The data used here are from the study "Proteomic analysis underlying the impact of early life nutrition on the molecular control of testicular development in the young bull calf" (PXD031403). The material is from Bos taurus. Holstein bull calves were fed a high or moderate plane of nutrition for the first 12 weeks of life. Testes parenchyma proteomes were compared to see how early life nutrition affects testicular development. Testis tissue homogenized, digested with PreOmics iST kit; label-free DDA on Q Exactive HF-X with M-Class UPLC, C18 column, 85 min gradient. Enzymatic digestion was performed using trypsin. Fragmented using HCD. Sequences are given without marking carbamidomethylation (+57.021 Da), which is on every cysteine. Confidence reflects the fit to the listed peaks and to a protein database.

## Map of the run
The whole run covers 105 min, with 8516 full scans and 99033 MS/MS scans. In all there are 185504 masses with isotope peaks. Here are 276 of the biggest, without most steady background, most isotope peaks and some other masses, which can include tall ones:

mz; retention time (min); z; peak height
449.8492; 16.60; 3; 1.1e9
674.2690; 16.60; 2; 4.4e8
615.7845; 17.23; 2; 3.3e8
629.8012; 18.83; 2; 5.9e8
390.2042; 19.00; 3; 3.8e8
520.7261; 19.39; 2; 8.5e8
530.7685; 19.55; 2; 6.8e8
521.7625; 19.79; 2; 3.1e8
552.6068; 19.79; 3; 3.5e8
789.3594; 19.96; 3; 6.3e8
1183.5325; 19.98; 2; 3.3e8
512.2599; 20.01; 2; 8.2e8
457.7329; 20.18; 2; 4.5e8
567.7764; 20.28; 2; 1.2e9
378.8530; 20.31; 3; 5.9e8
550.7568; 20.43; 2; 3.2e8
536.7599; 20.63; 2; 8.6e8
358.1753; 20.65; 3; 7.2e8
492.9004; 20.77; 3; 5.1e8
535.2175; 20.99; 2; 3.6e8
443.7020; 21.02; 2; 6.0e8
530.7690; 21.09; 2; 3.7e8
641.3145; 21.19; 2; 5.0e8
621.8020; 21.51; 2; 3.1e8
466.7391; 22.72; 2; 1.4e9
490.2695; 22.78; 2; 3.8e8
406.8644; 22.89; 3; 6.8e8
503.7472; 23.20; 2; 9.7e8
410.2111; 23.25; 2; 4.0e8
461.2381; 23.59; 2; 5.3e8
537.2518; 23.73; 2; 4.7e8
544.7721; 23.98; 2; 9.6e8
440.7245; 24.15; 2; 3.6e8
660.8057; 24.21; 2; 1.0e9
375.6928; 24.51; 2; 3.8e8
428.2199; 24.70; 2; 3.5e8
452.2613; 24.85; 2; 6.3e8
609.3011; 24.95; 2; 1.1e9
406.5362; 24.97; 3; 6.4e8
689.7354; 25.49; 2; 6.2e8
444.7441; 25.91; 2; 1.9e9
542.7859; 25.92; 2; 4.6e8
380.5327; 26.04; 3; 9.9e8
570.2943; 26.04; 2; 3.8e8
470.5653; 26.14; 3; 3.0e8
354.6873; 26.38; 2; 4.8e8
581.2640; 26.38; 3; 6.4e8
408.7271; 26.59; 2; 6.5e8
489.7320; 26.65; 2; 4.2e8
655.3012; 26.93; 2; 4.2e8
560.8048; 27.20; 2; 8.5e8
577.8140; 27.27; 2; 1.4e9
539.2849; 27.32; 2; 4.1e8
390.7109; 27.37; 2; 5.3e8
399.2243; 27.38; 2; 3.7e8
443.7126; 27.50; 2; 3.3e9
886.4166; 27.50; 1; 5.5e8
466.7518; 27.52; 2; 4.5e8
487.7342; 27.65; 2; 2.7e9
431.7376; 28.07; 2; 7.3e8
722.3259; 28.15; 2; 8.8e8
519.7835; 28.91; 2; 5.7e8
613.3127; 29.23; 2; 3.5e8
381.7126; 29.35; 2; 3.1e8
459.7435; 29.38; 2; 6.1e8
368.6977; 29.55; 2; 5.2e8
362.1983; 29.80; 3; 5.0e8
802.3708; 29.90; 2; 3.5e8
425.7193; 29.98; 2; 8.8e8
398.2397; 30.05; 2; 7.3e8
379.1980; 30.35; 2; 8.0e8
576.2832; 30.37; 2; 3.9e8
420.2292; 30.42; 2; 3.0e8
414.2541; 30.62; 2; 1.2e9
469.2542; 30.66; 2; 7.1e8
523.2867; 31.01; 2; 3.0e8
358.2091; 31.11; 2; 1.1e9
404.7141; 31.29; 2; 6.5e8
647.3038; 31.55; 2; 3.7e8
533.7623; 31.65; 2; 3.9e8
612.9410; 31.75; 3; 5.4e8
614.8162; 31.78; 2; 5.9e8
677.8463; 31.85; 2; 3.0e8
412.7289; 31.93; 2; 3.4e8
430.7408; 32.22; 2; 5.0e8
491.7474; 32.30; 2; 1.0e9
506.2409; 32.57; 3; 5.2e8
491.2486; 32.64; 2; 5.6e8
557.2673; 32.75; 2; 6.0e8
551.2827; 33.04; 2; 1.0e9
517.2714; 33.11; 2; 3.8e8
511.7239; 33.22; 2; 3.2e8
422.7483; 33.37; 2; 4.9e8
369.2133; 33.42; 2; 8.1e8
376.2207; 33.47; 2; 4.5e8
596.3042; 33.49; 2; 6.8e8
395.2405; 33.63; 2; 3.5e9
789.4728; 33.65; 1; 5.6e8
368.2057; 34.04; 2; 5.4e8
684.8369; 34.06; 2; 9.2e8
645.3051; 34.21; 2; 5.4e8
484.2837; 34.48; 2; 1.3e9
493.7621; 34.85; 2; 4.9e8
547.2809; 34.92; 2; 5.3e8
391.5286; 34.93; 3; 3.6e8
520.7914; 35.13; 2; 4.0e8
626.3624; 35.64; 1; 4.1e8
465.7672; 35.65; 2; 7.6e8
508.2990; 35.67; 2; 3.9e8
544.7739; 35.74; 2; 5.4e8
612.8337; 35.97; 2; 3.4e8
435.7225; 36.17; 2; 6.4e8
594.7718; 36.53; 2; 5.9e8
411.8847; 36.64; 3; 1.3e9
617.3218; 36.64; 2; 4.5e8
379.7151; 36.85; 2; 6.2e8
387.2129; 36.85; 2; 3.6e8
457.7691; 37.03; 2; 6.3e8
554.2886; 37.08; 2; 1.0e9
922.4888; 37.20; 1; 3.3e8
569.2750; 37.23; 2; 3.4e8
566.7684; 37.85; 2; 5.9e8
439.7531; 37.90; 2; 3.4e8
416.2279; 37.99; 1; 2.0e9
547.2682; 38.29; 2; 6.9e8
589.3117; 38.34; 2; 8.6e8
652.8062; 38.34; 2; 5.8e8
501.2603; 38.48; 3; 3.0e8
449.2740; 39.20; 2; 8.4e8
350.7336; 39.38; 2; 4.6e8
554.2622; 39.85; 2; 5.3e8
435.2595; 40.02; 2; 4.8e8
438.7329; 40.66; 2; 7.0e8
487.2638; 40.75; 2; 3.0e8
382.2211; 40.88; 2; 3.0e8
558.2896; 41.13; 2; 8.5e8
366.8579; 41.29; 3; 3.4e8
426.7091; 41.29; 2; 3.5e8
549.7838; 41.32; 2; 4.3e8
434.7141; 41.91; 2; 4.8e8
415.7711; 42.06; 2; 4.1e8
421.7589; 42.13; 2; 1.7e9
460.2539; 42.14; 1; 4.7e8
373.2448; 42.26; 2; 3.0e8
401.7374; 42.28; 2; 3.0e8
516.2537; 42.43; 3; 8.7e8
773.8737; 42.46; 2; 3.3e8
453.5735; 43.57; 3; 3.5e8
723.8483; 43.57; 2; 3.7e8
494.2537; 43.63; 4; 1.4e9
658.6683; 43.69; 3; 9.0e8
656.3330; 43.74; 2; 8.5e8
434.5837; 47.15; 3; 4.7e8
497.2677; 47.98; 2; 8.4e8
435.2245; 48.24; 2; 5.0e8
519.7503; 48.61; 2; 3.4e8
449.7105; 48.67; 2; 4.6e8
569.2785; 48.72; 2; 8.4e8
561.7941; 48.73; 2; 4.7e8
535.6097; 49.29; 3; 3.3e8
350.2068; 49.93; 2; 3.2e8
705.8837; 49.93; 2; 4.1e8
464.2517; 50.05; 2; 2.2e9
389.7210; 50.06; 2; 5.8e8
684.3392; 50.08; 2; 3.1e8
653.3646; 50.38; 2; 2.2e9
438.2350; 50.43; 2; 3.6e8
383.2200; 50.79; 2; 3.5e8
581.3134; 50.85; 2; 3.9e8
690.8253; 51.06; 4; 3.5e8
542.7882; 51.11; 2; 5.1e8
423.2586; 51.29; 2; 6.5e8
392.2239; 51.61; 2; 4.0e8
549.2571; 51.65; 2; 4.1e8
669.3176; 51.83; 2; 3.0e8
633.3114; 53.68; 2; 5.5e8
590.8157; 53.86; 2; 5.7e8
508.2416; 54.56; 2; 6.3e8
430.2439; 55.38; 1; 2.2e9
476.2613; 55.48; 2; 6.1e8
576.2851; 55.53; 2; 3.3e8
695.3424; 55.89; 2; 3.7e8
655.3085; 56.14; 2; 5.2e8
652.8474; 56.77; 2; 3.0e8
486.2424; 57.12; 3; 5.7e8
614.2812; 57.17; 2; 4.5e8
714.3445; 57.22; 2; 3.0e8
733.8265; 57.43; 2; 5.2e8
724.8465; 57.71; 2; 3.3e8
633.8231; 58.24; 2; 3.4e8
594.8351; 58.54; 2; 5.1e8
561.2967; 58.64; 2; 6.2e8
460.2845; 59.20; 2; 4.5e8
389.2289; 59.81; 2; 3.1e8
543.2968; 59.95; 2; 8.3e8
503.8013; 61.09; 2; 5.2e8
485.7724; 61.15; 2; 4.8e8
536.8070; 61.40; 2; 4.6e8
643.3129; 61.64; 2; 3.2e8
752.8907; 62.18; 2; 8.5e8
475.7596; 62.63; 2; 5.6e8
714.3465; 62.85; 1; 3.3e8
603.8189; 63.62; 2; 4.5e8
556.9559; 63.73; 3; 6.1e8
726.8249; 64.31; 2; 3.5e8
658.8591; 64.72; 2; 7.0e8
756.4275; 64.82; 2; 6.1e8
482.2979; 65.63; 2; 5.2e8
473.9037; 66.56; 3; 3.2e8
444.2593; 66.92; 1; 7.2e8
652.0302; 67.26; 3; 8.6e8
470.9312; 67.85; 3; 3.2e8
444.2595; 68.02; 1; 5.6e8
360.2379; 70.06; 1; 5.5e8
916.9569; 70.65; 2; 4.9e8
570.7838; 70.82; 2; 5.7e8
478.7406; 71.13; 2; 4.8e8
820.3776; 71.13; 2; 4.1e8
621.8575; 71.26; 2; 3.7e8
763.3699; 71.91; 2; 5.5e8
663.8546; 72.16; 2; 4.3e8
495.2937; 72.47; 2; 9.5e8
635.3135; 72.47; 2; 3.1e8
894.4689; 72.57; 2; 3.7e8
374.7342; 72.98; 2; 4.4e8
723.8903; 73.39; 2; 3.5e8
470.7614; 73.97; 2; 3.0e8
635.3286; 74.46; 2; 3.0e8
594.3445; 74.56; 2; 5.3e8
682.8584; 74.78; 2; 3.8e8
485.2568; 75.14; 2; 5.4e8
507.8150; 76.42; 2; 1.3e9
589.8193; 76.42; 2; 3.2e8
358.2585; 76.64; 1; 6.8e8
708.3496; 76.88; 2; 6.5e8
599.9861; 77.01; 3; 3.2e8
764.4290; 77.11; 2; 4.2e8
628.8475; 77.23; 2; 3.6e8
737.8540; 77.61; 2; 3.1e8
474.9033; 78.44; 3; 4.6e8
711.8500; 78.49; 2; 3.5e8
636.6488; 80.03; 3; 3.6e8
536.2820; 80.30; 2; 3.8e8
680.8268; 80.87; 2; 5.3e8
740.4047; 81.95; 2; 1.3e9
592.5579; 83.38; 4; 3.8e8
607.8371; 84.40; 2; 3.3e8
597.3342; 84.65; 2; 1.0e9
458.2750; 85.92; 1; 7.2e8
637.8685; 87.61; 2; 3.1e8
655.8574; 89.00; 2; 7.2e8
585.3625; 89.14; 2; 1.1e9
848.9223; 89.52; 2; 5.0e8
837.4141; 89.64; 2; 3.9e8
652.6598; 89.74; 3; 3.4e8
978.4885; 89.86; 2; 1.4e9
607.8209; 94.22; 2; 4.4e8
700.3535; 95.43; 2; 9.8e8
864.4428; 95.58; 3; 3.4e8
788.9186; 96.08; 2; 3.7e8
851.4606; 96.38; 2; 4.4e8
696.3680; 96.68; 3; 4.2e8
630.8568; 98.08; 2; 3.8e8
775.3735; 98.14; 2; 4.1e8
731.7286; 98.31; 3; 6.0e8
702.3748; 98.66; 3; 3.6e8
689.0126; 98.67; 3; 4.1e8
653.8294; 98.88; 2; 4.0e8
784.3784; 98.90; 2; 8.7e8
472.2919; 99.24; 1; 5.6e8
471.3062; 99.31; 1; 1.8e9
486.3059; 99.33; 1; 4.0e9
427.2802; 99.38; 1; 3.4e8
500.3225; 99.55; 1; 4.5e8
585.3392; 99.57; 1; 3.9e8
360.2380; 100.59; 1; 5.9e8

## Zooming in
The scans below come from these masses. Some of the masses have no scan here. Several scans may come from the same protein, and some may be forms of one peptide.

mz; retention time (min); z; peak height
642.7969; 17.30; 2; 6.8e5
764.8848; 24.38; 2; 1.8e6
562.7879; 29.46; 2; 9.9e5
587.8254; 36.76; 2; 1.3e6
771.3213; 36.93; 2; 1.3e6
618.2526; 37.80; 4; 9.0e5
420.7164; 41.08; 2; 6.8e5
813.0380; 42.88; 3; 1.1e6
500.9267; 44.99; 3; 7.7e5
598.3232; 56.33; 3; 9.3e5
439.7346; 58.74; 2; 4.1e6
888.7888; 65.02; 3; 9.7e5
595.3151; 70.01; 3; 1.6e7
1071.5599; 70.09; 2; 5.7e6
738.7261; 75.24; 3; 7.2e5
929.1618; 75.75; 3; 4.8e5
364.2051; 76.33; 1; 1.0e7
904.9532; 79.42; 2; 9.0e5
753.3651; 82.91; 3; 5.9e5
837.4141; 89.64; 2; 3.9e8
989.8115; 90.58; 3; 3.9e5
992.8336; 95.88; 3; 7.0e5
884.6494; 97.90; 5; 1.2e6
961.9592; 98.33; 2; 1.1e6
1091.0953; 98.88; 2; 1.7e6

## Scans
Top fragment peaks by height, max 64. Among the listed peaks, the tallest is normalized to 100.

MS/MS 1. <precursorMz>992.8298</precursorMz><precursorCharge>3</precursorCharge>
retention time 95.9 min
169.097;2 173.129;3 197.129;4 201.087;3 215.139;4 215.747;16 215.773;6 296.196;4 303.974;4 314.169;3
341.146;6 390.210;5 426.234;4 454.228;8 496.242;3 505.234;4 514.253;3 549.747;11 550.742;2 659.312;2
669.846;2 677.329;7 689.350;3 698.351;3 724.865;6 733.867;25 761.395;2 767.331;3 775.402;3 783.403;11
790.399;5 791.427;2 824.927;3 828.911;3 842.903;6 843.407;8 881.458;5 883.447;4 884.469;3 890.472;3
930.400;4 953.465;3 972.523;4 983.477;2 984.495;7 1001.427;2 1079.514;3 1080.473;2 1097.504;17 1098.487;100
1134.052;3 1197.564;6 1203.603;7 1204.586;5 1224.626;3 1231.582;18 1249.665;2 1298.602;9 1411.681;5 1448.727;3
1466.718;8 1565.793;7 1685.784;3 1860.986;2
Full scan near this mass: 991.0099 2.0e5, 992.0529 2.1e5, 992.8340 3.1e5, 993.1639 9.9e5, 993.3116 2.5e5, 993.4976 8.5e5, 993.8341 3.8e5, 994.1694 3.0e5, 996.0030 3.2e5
Putative IDs:
1. EIAEAYLGHPVTNAVITVPAYFN[+0.9840]DSQR - 95%
Assigned peaks: {"169.097": "PA internal", "197.129": "PV internal", "201.087": "AE internal", "215.139": "a2", "314.169": "b3", "390.210": "y3", "496.242": "b5-H2O", "505.234": "y4", "514.253": "b5", "549.747": "y9++", "659.312": "b6-H2O", "689.350": "b13-H2O++", "698.351": "b13++", "724.865": "b14-H2O++", "733.867": "b14++", "767.331": "y6", "783.403": "b15++", "790.399": "b7", "881.458": "b17-H2O++", "890.472": "b17++", "930.400": "y7", "984.495": "b9", "1001.427": "y8", "1080.473": "y9-H2O", "1098.487": "y9", "1197.564": "y10", "1298.602": "y11", "1411.681": "y12", "1448.727": "b14-H2O", "1466.718": "b14", "1565.793": "b15", "1860.986": "b18-H2O"}

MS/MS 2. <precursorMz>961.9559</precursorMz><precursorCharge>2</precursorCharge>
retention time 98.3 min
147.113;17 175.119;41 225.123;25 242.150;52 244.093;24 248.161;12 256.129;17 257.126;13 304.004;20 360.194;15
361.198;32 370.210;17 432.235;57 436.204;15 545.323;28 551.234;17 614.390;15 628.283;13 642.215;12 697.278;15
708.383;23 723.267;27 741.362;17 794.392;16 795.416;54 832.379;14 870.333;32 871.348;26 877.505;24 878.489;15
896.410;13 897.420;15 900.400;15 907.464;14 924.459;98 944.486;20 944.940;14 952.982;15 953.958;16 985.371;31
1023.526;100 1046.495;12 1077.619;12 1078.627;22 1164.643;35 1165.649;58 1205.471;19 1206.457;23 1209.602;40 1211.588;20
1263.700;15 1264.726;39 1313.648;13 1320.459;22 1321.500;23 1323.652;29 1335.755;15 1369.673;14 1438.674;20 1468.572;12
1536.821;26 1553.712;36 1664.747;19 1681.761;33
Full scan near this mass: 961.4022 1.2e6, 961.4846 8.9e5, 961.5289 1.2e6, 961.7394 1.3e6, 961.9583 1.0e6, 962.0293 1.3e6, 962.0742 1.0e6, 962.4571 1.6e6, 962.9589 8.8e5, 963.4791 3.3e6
Putative IDs:
1. LQQDDNWVESYLAWR - 99%
Assigned peaks: {"175.119": "y1", "225.123": "b2-NH3", "242.150": "b2", "244.093": "QD internal", "257.126": "QQ internal", "361.198": "y2", "370.210": "b3", "432.235": "y3", "545.323": "y4", "697.278": "b6-NH3", "708.383": "y5", "795.416": "y6", "832.379": "y13-H2O++", "896.410": "y14-H2O++", "924.459": "y7", "1023.526": "y8", "1209.602": "y9", "1323.652": "y10", "1438.674": "y11", "1553.712": "y12", "1664.747": "y13-NH3", "1681.761": "y13"}

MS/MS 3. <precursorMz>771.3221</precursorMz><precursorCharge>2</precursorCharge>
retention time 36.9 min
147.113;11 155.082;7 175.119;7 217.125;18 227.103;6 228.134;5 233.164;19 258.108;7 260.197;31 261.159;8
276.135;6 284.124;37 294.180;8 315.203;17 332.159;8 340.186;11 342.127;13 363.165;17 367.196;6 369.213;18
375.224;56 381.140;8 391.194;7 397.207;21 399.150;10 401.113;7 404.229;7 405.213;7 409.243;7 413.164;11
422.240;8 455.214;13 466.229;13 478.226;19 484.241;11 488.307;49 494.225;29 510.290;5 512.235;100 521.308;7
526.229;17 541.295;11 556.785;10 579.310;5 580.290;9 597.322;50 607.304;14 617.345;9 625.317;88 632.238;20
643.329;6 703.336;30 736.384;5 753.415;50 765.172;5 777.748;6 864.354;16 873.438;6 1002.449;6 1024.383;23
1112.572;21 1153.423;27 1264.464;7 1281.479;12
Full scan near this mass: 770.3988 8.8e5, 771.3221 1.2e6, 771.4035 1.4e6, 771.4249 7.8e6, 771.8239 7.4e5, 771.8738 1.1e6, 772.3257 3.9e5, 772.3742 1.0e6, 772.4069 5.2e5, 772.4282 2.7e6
Putative IDs:
1. LFQECCPQ[+0.9840]STDR - 90%
Assigned peaks: {"175.119": "y1", "233.164": "a2", "261.159": "b2", "391.194": "y3", "478.226": "y4", "632.238": "y10-H2O++", "864.354": "y7", "1024.383": "y8", "1153.423": "y9", "1264.464": "y10-NH3", "1281.479": "y10"}

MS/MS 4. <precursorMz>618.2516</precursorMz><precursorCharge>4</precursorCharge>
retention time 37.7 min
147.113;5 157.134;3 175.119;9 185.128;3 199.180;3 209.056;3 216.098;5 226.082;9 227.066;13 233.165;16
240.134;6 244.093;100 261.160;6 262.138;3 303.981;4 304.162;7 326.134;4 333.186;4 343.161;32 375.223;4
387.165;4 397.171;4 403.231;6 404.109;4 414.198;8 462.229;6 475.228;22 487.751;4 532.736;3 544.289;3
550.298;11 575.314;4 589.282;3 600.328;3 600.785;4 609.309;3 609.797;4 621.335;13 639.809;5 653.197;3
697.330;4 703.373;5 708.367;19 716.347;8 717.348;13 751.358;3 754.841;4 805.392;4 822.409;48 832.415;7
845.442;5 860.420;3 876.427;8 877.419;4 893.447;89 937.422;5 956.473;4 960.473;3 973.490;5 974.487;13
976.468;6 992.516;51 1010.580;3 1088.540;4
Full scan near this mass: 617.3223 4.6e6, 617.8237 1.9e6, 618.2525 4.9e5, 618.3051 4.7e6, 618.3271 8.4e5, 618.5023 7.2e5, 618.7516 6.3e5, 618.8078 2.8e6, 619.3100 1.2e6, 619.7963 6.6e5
Putative IDs:
1. ECEHDYQDDTLDPYNREDR - 90%
Assigned peaks: {"175.119": "y1", "475.228": "y7++", "532.736": "y8++", "589.282": "y9++", "639.809": "y10++", "653.197": "b5-H2O", "697.330": "y11++", "754.841": "y12++"}
Looks chimeric with: DQVANSAFVER (2+), giving b2 244.093, y2 304.162, b3 343.161, y3 403.231, b4 414.198, y4 550.298, y5 621.335, y6 708.367, y7 822.409, y8 893.447, y9 992.516

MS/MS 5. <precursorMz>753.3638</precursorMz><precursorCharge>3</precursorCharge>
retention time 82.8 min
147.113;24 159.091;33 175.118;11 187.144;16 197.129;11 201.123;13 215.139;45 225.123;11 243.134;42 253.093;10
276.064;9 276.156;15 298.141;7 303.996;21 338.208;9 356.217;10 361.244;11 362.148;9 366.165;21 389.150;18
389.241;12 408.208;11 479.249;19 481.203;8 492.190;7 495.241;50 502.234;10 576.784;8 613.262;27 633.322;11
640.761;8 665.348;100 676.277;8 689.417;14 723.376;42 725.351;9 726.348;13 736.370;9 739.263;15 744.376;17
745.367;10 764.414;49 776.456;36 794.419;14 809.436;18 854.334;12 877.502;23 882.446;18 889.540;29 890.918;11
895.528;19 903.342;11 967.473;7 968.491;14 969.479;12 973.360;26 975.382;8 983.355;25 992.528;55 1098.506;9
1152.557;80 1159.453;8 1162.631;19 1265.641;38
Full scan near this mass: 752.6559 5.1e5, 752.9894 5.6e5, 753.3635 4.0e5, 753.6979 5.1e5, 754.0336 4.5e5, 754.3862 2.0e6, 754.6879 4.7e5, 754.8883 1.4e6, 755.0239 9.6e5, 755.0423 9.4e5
Putative IDs:
1. AHEACGPMEIDSALSTVQTLK - 90%
Assigned peaks: {"147.113": "y1", "361.244": "y3", "362.148": "b7++", "492.190": "b9++", "640.761": "b12-H2O++", "676.277": "b13-H2O++", "689.417": "y6", "776.456": "y7", "854.334": "b8", "889.540": "y8", "983.355": "b9", "1162.631": "y11"}

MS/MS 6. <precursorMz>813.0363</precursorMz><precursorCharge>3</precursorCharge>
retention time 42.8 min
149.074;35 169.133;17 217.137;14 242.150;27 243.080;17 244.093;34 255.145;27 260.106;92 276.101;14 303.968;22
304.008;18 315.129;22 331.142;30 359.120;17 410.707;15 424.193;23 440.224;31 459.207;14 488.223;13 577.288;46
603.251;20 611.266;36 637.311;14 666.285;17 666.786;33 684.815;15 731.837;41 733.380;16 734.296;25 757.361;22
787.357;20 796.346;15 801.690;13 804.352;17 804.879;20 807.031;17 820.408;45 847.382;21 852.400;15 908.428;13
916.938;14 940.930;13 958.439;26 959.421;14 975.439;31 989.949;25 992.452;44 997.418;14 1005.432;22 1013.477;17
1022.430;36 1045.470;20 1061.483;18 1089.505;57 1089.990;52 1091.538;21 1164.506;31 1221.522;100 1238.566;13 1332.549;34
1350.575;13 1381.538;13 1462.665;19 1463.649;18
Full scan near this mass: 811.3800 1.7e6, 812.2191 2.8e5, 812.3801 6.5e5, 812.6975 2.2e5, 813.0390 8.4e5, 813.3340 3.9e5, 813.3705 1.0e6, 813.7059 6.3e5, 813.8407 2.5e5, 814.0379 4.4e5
Putative IDs:
1. MQAQM[+15.9949]QLQLQGGDGDSGVHGQHV - 99%
Assigned peaks: {"242.150": "QL internal", "243.080": "b2-NH3", "255.145": "y2", "260.106": "b2", "276.101": "QM[+15.9949] internal", "331.142": "b3", "410.707": "y8++", "440.224": "y4", "459.207": "b4", "488.223": "y10-NH3++", "577.288": "y5", "611.266": "y13++", "666.285": "y14-H2O++", "666.786": "y14-NH3++", "731.837": "y15++", "733.380": "y7", "734.296": "b6", "787.357": "y16-NH3++", "807.031": "p-H2O+++", "820.408": "y8", "847.382": "b7", "852.400": "y17++", "975.439": "b8", "989.949": "y19++", "992.452": "y10", "1045.470": "y20-NH3++", "1089.505": "y21++", "1164.506": "y12", "1221.522": "y13", "1332.549": "y14-NH3", "1462.665": "y15"}

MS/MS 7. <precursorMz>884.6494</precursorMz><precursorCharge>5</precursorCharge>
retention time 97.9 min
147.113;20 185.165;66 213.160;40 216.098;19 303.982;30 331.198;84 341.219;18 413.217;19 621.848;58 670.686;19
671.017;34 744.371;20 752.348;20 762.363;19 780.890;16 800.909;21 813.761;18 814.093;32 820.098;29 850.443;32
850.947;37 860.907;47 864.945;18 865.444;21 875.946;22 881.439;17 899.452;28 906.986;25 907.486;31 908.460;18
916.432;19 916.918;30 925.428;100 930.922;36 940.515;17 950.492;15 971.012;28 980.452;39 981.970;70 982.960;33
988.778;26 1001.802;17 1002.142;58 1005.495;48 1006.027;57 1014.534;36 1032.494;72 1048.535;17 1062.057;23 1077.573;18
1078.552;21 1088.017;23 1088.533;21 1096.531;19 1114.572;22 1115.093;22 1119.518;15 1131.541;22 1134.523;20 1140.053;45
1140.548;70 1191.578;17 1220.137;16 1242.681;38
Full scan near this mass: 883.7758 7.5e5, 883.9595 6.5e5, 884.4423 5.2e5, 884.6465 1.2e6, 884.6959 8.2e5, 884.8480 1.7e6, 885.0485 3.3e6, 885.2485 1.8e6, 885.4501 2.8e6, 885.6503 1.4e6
Putative IDs:
1. LVSQGLEALHSEHQAVLQSLSQTIECLQQGGHEEGLVHEK - 90%
Assigned peaks: {"147.113": "y1", "185.165": "a2", "213.160": "b2", "216.098": "SQ internal", "341.219": "VLQ internal", "413.217": "y3", "780.890": "y14++", "800.909": "b15++", "850.443": "b16++", "850.947": "b16++ isotope", "860.907": "y15++", "906.986": "b17++", "907.486": "b17++ isotope", "916.432": "y16-H2O++", "916.918": "y16-NH3++", "925.428": "y16++", "971.012": "b18++", "981.970": "y17++", "1006.027": "b19-NH3++", "1014.534": "b19++", "1032.494": "y18++", "1062.057": "b20-H2O++", "1088.017": "y19-NH3++", "1096.531": "y19++", "1140.053": "y20++", "1140.548": "y20++ isotope", "1191.578": "y11", "1220.137": "b23-H2O++"}

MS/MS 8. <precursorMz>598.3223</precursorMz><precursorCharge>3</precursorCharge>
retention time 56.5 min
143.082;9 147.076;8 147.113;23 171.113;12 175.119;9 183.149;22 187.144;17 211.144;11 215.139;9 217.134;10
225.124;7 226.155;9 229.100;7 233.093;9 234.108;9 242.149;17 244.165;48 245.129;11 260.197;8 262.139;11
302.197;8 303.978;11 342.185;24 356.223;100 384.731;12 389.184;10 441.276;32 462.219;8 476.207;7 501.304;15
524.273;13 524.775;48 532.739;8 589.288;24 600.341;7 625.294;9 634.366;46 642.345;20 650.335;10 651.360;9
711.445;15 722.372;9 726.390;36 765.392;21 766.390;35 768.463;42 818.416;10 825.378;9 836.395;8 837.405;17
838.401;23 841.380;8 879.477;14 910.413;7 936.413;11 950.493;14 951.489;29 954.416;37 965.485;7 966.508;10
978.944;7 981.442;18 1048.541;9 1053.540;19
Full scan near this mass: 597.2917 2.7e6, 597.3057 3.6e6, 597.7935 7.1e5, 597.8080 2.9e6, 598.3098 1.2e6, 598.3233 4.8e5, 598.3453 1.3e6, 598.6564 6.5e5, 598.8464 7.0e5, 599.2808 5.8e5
Putative IDs:
1. MPLPAPSISHQPPPAPR - 90%
Assigned peaks: {"175.119": "y1", "229.100": "b2", "342.185": "b3", "634.366": "y6", "642.345": "y12++", "726.390": "y14++"}

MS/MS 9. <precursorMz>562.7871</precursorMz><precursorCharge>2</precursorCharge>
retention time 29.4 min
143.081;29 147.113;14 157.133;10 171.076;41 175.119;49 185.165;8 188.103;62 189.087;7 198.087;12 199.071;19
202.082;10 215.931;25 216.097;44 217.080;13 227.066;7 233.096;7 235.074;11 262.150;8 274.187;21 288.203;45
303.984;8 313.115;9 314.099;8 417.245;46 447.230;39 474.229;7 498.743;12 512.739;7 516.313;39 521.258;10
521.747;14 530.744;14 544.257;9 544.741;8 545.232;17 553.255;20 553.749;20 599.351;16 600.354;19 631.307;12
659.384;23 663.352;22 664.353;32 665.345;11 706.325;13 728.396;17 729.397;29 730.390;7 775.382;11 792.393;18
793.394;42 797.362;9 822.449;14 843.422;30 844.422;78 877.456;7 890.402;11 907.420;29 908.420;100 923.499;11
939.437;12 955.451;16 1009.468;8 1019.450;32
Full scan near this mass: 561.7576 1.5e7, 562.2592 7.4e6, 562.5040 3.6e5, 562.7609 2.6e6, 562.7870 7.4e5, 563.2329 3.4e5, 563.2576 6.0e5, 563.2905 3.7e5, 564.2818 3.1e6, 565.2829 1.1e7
Putative IDs:
1. SNTYGQVTVR - 90%
Assigned peaks: {"175.119": "y1", "202.082": "b2", "274.187": "y2", "659.384": "y6", "822.449": "y7", "923.499": "y8"}
Looks chimeric with: NTDEM[+15.9949]VELR (2+), giving b2 216.097, y2 288.203, y3 417.245, y4 516.313, y5 663.352, y6 792.393, y7 907.420

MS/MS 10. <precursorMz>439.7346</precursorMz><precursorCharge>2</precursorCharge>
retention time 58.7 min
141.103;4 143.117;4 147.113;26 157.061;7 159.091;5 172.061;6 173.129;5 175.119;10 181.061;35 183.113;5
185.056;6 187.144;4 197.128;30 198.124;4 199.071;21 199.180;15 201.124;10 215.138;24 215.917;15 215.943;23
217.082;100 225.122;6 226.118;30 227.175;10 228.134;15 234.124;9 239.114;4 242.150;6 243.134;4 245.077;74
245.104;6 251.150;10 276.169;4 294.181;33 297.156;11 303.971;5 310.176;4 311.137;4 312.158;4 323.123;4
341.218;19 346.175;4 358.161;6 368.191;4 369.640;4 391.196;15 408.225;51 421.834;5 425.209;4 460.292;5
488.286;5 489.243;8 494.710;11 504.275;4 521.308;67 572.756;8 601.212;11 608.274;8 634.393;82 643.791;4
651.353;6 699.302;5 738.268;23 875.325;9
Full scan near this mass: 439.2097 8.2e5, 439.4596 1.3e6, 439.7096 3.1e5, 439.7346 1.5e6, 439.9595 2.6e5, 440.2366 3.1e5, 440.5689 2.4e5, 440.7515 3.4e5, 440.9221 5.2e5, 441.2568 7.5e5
Putative IDs:
1. DELINFK - 99%
Assigned peaks: {"147.113": "y1", "199.180": "LI-CO internal", "215.138": "EL-CO internal", "217.082": "a2", "225.122": "EL-H2O internal", "227.175": "LI internal", "228.134": "IN internal", "243.134": "EL internal", "245.077": "b2", "276.169": "y2-H2O", "294.181": "y2", "341.218": "LIN internal", "358.161": "b3", "391.196": "y3-NH3", "408.225": "y3", "488.286": "LINF internal", "521.308": "y4", "634.393": "y5"}

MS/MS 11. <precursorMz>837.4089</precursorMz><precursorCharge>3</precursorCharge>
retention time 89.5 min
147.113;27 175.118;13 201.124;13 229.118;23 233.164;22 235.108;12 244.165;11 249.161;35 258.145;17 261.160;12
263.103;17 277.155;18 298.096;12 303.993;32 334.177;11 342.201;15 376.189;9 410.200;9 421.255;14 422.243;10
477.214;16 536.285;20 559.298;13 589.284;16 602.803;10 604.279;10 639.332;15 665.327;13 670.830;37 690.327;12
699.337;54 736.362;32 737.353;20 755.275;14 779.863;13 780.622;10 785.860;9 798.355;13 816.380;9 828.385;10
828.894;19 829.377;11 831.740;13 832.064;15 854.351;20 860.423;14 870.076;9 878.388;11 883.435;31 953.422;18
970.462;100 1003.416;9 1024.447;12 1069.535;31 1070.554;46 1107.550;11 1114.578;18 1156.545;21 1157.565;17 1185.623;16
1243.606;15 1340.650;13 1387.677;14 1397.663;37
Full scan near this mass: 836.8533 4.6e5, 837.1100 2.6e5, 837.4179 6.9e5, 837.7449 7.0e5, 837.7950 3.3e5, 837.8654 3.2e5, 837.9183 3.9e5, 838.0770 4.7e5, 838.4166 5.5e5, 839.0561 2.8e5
Putative IDs:
1. CHEDNVVVAVDSATNQVLHFQK - 99%
Assigned peaks: {"147.113": "y1", "258.145": "y2-NH3", "298.096": "b2", "422.243": "y3", "477.214": "b8++", "559.298": "y4", "755.275": "b6", "831.740": "p-NH3+++", "854.351": "b7", "953.422": "b8", "1024.447": "b9", "1114.578": "y9", "1185.623": "y10", "1387.677": "y12"}
Looks chimeric with: LYGPSSVSFAEDFVR (2+), giving y1 175.118, b2 277.155, b3 334.177, y3 421.255, y4 536.285, y5 665.327, y6 736.362, y7 883.435, y8 970.462, y9 1069.535, y12 1340.650, y13 1397.663

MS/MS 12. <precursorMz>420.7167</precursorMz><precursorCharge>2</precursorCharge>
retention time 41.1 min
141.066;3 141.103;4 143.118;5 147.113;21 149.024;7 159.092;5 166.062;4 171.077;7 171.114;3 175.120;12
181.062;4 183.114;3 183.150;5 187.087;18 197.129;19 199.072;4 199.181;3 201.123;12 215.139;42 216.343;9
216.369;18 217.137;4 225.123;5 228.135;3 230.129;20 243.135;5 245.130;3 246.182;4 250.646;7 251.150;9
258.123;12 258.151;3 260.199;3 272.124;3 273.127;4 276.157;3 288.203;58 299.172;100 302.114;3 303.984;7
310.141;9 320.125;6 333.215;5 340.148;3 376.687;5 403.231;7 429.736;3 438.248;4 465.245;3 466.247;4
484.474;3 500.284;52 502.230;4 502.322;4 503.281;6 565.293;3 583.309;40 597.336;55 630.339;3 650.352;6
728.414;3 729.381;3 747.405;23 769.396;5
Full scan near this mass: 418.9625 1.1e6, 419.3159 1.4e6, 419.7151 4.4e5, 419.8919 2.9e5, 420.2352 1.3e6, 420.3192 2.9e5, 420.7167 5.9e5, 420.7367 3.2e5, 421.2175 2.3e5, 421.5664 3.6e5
Putative IDs:
1. AWYSSVK - 95%
Assigned peaks: {"147.113": "y1", "159.092": "Imm-W", "230.129": "a2", "246.182": "y2", "258.123": "b2", "333.215": "y3", "376.687": "y6-NH3++", "565.293": "y5-H2O", "583.309": "y5", "769.396": "y6"}

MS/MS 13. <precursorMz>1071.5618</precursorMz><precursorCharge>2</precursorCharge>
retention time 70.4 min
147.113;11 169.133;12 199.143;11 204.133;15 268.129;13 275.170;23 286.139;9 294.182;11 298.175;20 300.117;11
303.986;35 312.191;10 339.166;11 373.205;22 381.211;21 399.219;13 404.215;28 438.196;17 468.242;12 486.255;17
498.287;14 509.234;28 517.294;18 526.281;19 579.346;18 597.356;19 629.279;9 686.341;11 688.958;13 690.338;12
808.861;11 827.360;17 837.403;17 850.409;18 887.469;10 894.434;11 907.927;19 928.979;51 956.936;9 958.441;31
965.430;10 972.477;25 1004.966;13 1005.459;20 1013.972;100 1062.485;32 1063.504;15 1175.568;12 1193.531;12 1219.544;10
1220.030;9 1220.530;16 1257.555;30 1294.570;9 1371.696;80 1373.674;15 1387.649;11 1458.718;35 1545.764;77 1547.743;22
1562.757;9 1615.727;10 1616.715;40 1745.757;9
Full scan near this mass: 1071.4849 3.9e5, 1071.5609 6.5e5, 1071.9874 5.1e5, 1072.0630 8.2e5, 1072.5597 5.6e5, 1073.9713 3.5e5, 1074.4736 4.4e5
Putative IDs:
1. VVSPTISSPVCQEQLIEAGK - 99%
Assigned peaks: {"147.113": "y1", "199.143": "b2", "204.133": "y2", "268.129": "SPT-H2O internal", "275.170": "y3", "286.139": "SPT internal", "294.182": "PTI-H2O internal", "312.191": "PTI internal", "399.219": "SPTI internal", "404.215": "y4", "486.255": "PTISS internal", "517.294": "y5", "579.346": "b6-H2O", "597.356": "b6", "686.341": "y12++", "887.469": "y8", "928.979": "y17++", "972.477": "y18++", "1175.568": "y10", "1371.696": "y12", "1458.718": "y13", "1545.764": "y14"}

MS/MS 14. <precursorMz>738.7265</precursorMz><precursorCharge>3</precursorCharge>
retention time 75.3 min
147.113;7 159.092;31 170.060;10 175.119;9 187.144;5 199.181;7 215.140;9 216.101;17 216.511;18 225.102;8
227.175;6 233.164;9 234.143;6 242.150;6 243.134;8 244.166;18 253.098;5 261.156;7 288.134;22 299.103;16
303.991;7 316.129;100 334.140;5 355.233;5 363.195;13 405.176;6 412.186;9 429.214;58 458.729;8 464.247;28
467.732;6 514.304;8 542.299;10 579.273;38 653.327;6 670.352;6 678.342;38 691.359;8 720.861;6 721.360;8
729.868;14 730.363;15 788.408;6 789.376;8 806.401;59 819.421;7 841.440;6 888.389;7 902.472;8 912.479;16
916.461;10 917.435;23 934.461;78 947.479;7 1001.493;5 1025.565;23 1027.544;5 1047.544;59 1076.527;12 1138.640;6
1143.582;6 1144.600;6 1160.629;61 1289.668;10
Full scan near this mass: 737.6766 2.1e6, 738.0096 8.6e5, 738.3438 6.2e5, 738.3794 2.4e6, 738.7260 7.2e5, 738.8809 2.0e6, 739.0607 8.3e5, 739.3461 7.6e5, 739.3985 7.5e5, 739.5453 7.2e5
Putative IDs:
1. VVERELDALLEQQNTIESK - 90%
Assigned peaks: {"147.113": "y1", "234.143": "y2", "691.359": "y6", "819.421": "y7", "841.440": "b7", "912.479": "b8", "947.479": "y8", "1025.565": "b9", "1076.527": "y9", "1138.640": "b10"}
Looks chimeric with: WELLQQVDTSTR (2+), giving y1 175.119, b2 316.129, b3 429.214, y4 464.247, b4 542.299, y5 579.273, b5 670.352, y6 678.342, y7 806.401, y8 934.461, y9 1047.544, y10 1160.629, y11 1289.668

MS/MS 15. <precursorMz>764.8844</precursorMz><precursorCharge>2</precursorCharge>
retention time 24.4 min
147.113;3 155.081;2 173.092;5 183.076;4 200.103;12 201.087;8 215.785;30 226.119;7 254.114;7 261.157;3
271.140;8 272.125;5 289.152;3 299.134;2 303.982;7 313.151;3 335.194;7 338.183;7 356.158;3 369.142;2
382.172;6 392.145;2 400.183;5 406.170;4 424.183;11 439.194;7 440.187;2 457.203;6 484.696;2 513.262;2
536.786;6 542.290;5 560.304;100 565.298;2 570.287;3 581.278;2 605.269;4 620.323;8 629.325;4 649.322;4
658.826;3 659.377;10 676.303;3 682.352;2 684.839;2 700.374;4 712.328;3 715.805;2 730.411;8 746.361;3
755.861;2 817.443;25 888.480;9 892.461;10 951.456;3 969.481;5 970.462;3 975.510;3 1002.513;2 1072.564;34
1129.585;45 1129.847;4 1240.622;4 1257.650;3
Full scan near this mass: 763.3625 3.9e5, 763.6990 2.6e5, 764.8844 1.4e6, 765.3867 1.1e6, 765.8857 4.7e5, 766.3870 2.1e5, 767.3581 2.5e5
Putative IDs:
1. EAAQGPSASAVPQSTK - 99%
Assigned peaks: {"147.113": "y1", "155.081": "GP internal", "173.092": "a2", "183.076": "b2-H2O", "200.103": "AQ internal", "201.087": "b2", "226.119": "PQ internal", "254.114": "b3-H2O", "271.140": "AAQ internal", "272.125": "b3", "313.151": "PQS internal", "335.194": "y3", "382.172": "b4-H2O", "400.183": "b4", "439.194": "b5-H2O", "457.203": "b5", "536.786": "y11++", "542.290": "y5-H2O", "560.304": "y5", "565.298": "y12++", "620.323": "y13-H2O++", "629.325": "y13++", "659.377": "y6", "712.328": "b8", "730.411": "y7", "817.443": "y8", "888.480": "y9", "951.456": "b11-H2O", "975.510": "y10", "1072.564": "y11", "1129.585": "y12", "1240.622": "y13-NH3", "1257.650": "y13"}

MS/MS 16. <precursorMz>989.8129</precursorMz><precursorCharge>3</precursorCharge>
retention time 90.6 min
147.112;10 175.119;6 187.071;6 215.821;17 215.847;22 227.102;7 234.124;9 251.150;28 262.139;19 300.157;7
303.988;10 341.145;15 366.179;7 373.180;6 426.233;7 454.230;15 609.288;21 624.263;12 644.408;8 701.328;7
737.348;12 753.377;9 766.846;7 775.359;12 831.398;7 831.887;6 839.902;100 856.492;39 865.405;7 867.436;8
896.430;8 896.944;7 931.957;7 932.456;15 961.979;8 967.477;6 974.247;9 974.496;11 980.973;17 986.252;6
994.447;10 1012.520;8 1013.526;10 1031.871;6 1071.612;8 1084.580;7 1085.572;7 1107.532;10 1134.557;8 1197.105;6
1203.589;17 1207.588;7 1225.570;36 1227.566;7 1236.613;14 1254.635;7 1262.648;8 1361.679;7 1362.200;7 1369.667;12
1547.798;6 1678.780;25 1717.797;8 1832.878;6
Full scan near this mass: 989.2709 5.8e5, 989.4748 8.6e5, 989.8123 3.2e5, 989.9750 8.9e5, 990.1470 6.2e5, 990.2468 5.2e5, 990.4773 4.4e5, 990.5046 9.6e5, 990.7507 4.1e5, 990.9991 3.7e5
Putative IDs:
1. PFQEAQSELNQAAADLNQSAGDVVHATR - 40%
2. something else - 60%
Assigned peaks: {"175.119": "y1", "234.124": "y4-NH3++", "373.180": "b3", "701.328": "b6", "839.902": "y17-NH3++", "1012.520": "y10", "1013.526": "y10 isotope", "1236.613": "y12-H2O", "1254.635": "y12"}

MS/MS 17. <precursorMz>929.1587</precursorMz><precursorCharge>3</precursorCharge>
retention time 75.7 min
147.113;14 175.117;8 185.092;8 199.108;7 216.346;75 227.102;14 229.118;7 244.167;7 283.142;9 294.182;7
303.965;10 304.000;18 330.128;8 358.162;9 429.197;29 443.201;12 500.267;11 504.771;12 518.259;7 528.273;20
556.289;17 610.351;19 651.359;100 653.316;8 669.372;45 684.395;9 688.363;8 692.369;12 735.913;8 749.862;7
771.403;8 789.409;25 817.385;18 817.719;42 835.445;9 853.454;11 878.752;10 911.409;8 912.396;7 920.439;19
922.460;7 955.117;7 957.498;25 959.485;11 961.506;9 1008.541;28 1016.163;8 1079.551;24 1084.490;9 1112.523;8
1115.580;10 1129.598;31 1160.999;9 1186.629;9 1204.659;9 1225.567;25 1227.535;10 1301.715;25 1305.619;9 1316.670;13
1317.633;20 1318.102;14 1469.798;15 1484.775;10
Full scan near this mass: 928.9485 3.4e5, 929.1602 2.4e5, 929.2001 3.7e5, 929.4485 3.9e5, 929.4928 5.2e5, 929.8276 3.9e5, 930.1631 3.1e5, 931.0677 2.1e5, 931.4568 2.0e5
Putative IDs:
1. VAEEVPPPPEGLTPAPPVPEATPPTPAK - 90%
Assigned peaks: {"147.113": "y1", "294.182": "VPP internal", "330.128": "AEE internal", "358.162": "EEV internal", "429.197": "b4", "504.771": "y10++", "518.259": "PPPPE internal", "528.273": "b5", "610.351": "y6", "651.359": "y13++", "1008.541": "y10", "1129.598": "y23++", "1186.629": "y12-H2O", "1204.659": "y12", "1301.715": "y13", "1316.670": "b13", "1469.798": "y15", "1484.775": "b15"}

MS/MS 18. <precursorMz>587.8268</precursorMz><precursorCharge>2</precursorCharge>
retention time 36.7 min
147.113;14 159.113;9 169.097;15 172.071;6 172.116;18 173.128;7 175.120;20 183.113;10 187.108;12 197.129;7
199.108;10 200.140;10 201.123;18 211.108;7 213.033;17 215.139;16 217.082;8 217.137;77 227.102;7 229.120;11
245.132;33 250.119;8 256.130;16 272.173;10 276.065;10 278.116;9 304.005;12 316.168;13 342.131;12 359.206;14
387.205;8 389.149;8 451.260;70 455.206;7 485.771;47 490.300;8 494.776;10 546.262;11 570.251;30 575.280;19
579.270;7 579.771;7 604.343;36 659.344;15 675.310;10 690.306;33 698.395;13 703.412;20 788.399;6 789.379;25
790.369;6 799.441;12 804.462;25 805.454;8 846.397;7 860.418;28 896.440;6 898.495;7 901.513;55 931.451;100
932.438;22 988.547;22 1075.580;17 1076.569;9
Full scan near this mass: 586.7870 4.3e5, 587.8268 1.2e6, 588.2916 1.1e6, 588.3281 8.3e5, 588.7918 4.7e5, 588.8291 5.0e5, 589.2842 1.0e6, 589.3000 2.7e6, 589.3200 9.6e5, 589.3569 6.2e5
Putative IDs:
1. VSSPTVNTTLR - 99%
Assigned peaks: {"159.113": "a2", "169.097": "b2-H2O", "175.120": "y1", "187.108": "b2", "256.130": "b3-H2O", "451.260": "y8++", "485.771": "y9-H2O++", "490.300": "y4", "494.776": "y9++", "604.343": "y5", "703.412": "y6", "804.462": "y7", "901.513": "y8", "988.547": "y9", "1075.580": "y10"}
Looks chimeric with: MIAAVDTDSPR (2+), giving b2 245.132, y2 272.173, b3 316.168, y3 359.206, b4 387.205, y5 575.280, y6 690.306, y7 789.379, y8 860.418, y9 931.451

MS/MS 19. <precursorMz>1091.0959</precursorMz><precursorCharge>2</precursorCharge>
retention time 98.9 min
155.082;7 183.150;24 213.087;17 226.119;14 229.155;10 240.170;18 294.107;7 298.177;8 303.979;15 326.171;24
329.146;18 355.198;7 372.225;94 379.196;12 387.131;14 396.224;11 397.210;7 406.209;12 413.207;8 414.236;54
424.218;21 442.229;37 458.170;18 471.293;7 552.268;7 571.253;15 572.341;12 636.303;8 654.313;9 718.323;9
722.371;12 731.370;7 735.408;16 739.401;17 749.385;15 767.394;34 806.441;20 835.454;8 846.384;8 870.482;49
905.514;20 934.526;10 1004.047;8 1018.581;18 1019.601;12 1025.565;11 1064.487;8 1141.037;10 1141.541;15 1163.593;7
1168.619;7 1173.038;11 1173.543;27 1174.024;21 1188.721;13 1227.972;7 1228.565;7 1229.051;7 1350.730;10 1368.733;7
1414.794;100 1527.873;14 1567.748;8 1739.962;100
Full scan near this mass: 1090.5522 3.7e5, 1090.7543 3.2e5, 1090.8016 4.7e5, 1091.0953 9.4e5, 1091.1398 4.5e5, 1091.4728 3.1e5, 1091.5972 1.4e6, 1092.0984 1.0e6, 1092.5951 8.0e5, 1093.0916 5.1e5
Putative IDs:
1. SSGPIPDLPEGIIVAYTVPQK - 99%
Assigned peaks: {"155.082": "GP internal", "213.087": "PD internal", "226.119": "PQ internal", "298.177": "TVP internal", "326.171": "IPD internal", "329.146": "b4", "355.198": "y3-NH3", "372.225": "y3", "397.210": "LPEG internal", "414.236": "a5", "424.218": "b5-H2O", "442.229": "b5", "471.293": "y4", "552.268": "PDLPE internal", "572.341": "y5", "636.303": "b7-H2O", "654.313": "b7", "735.408": "y6", "739.401": "a8", "749.385": "b8-H2O", "767.394": "b8", "806.441": "y7", "870.482": "y16++", "905.514": "y8", "1163.593": "b12", "1414.794": "y13", "1527.873": "y14", "1739.962": "y16"}

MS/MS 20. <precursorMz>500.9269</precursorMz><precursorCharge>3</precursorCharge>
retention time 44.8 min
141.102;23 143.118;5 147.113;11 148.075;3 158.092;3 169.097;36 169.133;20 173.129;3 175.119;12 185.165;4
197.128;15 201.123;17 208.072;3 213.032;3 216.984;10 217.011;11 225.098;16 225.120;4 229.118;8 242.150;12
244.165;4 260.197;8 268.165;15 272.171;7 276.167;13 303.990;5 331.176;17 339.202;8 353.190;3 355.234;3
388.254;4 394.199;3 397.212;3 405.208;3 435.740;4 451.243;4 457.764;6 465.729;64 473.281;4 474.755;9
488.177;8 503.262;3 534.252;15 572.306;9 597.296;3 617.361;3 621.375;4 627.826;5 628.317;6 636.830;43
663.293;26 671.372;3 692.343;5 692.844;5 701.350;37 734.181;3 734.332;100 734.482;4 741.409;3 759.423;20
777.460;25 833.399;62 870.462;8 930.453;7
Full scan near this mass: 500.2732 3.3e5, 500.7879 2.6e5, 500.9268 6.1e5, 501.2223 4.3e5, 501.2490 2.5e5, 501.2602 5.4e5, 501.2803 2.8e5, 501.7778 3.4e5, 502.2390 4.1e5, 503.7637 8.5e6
Putative IDs:
1. VEELERELAQER - 98%
Assigned peaks: {"158.092": "y1-NH3", "175.119": "y1", "201.123": "a2", "229.118": "b2", "451.243": "y7++", "503.262": "y4", "572.306": "y9++", "627.826": "y10-H2O++", "628.317": "y10-NH3++", "636.830": "y10++", "692.343": "y11-H2O++", "692.844": "y11-NH3++", "701.350": "y11++"}

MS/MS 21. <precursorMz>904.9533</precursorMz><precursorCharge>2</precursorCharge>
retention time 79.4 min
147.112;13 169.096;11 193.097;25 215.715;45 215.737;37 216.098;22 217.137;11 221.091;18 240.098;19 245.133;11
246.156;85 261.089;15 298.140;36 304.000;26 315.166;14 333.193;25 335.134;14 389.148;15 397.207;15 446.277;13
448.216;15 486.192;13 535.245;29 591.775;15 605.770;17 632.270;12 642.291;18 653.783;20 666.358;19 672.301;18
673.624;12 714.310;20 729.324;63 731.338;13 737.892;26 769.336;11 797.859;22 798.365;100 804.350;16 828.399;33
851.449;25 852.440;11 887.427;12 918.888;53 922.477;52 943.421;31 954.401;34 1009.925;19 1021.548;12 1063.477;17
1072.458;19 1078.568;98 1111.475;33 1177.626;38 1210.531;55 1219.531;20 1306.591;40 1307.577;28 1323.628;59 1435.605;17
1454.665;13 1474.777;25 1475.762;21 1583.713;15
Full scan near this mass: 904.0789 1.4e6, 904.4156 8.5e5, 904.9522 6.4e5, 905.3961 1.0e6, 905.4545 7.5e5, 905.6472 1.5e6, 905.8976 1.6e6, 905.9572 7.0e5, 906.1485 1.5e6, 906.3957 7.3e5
Putative IDs:
1. GYNPAEVGVAGQGYLWK - 99%
Assigned peaks: {"147.112": "y1", "193.097": "a2", "221.091": "b2", "298.140": "PAE internal", "333.193": "y2", "335.134": "b3", "397.207": "PAEV internal", "446.277": "y3", "486.192": "b5-NH3", "632.270": "b6", "666.358": "y5", "714.310": "b7-NH3", "731.338": "b7", "737.892": "y14++", "851.449": "y7", "887.427": "b9", "922.477": "y8", "1021.548": "y9", "1078.568": "y10", "1177.626": "y11", "1474.777": "y14"}
Looks chimeric with: FLDEHPGGEEVLMEQAGGDATESFEDVGHSSDAR (4+), giving y2 246.156, y4 448.216, y5 535.245, b5 642.291, y7 729.324, y8 828.399, y9 943.421, b10 1111.475, b11 1210.531, y11 1219.531, b12 1323.628, y13 1435.605, b13 1454.665, b14 1583.713

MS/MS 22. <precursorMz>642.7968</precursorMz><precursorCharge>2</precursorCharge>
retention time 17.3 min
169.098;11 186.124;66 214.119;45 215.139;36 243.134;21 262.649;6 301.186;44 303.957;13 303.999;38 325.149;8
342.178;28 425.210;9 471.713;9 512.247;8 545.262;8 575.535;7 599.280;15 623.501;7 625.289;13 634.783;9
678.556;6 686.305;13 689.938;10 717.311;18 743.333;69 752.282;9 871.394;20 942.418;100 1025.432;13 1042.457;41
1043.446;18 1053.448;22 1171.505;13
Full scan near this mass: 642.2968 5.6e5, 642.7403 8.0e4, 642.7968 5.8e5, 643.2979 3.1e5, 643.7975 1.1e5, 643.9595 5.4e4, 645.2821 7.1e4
Putative IDs:
1. LEGNQGSSSSYR - 99%
Assigned peaks: {"215.139": "a2", "243.134": "b2", "512.247": "y4", "599.280": "b6", "686.305": "b7", "743.333": "y7", "871.394": "y8", "1025.432": "y10-NH3", "1042.457": "y10", "1171.505": "y11"}

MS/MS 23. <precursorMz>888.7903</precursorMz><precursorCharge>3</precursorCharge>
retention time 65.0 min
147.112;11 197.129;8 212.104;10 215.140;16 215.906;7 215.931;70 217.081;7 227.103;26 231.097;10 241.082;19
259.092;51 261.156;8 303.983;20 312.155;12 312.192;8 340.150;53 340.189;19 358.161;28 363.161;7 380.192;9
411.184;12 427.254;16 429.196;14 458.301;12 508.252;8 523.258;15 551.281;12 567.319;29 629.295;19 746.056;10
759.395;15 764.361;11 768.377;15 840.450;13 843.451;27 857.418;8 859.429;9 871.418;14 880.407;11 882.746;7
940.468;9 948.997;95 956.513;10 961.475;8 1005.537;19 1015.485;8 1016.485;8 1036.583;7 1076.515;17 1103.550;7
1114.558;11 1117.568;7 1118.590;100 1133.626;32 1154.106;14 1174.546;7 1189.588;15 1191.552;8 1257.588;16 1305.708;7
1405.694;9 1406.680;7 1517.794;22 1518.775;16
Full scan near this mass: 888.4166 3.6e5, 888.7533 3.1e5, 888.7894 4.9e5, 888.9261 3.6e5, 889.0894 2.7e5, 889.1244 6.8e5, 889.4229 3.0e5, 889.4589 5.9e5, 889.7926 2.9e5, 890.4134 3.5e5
Putative IDs:
1. EEVAPEIPNPAPDTAPPVPDRPVEK - 99%
Assigned peaks: {"147.112": "y1", "197.129": "PV internal", "212.104": "PN internal", "217.081": "DT internal", "227.103": "PE internal", "231.097": "a2", "241.082": "b2-H2O", "259.092": "b2", "312.155": "VPD internal", "340.150": "b3-H2O", "340.189": "PEI internal", "358.161": "b3", "380.192": "PNPA internal", "411.184": "b4-H2O", "429.196": "b4", "551.281": "PEIPN internal", "567.319": "y10++", "759.395": "y14++", "768.377": "b7", "840.450": "y7", "843.451": "y16++", "940.468": "y18-NH3++", "948.997": "y18++", "961.475": "b9-H2O", "1005.537": "y19++", "1036.583": "y9", "1076.515": "b10", "1118.590": "y21++", "1133.626": "y10", "1154.106": "y22++", "1305.708": "y12", "1517.794": "y14"}

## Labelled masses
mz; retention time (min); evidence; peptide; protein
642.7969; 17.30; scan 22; LEGNQGSSSSYR; YLPM1
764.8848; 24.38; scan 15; EAAQGPSASAVPQSTK; ZNF830
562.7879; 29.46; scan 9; SNTYGQVTVR; MRPL45
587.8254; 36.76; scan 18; VSSPTVNTTLR; KLC4
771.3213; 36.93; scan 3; LFQECCPQ[+0.9840]STDR; HNRNPK
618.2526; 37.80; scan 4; ECEHDYQDDTLDPYNREDR; YLPM1
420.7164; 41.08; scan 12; AWYSSVK; TBC1D5
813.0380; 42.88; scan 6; MQAQM[+15.9949]QLQLQGGDGDSGVHGQHV; SEPTIN2
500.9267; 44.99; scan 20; VEELERELAQER; UBA5
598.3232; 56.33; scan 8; MPLPAPSISHQPPPAPR; YLPM1
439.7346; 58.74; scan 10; DELINFK; SNX5
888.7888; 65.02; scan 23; EEVAPEIPNPAPDTAPPVPDRPVEK; CASC3
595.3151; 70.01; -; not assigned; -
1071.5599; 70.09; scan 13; VVSPTISSPVCQEQLIEAGK; TLN2
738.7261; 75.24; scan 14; VVERELDALLEQQNTIESK; COG4
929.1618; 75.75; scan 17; VAEEVPPPPEGLTPAPPVPEATPPTPAK; CASC3
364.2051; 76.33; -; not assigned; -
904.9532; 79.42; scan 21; GYNPAEVGVAGQGYLWK; EIF2B5
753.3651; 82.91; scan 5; AHEACGPMEIDSALSTVQTLK; TLN2
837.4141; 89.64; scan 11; CHEDNVVVAVDSATNQVLHFQK; EIF2B5
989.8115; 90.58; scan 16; PFQEAQSELNQAAADLNQSAGDVVHATR (only a guess); TLN2, if the peptide is right
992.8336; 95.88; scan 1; EIAEAYLGHPVTNAVITVPAYFN[+0.9840]DSQR; HSPA1A (or a close relative)
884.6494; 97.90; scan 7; LVSQGLEALHSEHQAVLQSLSQTIECLQQGGHEEGLVHEK; KLC4
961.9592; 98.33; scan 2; LQQDDNWVESYLAWR; MOSPD2
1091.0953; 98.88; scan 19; SSGPIPDLPEGIIVAYTVPQK; UBA5

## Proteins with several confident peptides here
- Scans 4, 8 and 22: 3 peptides of YLP motif-containing protein 1 (YLPM1, E1BGC5). These scans cover residues 1010-1021, 1229-1247 and 1792-1808 of its 2145 residues.
- Scans 5 and 13: 2 peptides of Talin 2 (TLN2, F1MQI1). These scans cover residues 725-744 and 1043-1063 of its 2553 residues. Scan 16 may belong here too.
- Scans 7 and 18: 2 peptides of Kinesin light chain 4 (KLC4, Q2HJJ0). These scans cover residues 28-67 and 455-465 of its 616 residues.
- Scans 11 and 21: 2 peptides of Translation initiation factor eIF2B subunit epsilon (EIF2B5, E1BPB3). These scans cover residues 203-224 and 489-505 of its 728 residues.
- Scans 17 and 23: 2 peptides of Protein CASC3 (CASC3, A5D7H5). These scans cover residues 377-401 and 420-447 of its 703 residues.
- Scans 19 and 20: 2 peptides of Ubiquitin-like modifier-activating enzyme 5 (UBA5, A7MAZ3). These scans cover residues 12-23 and 357-377 of its 404 residues.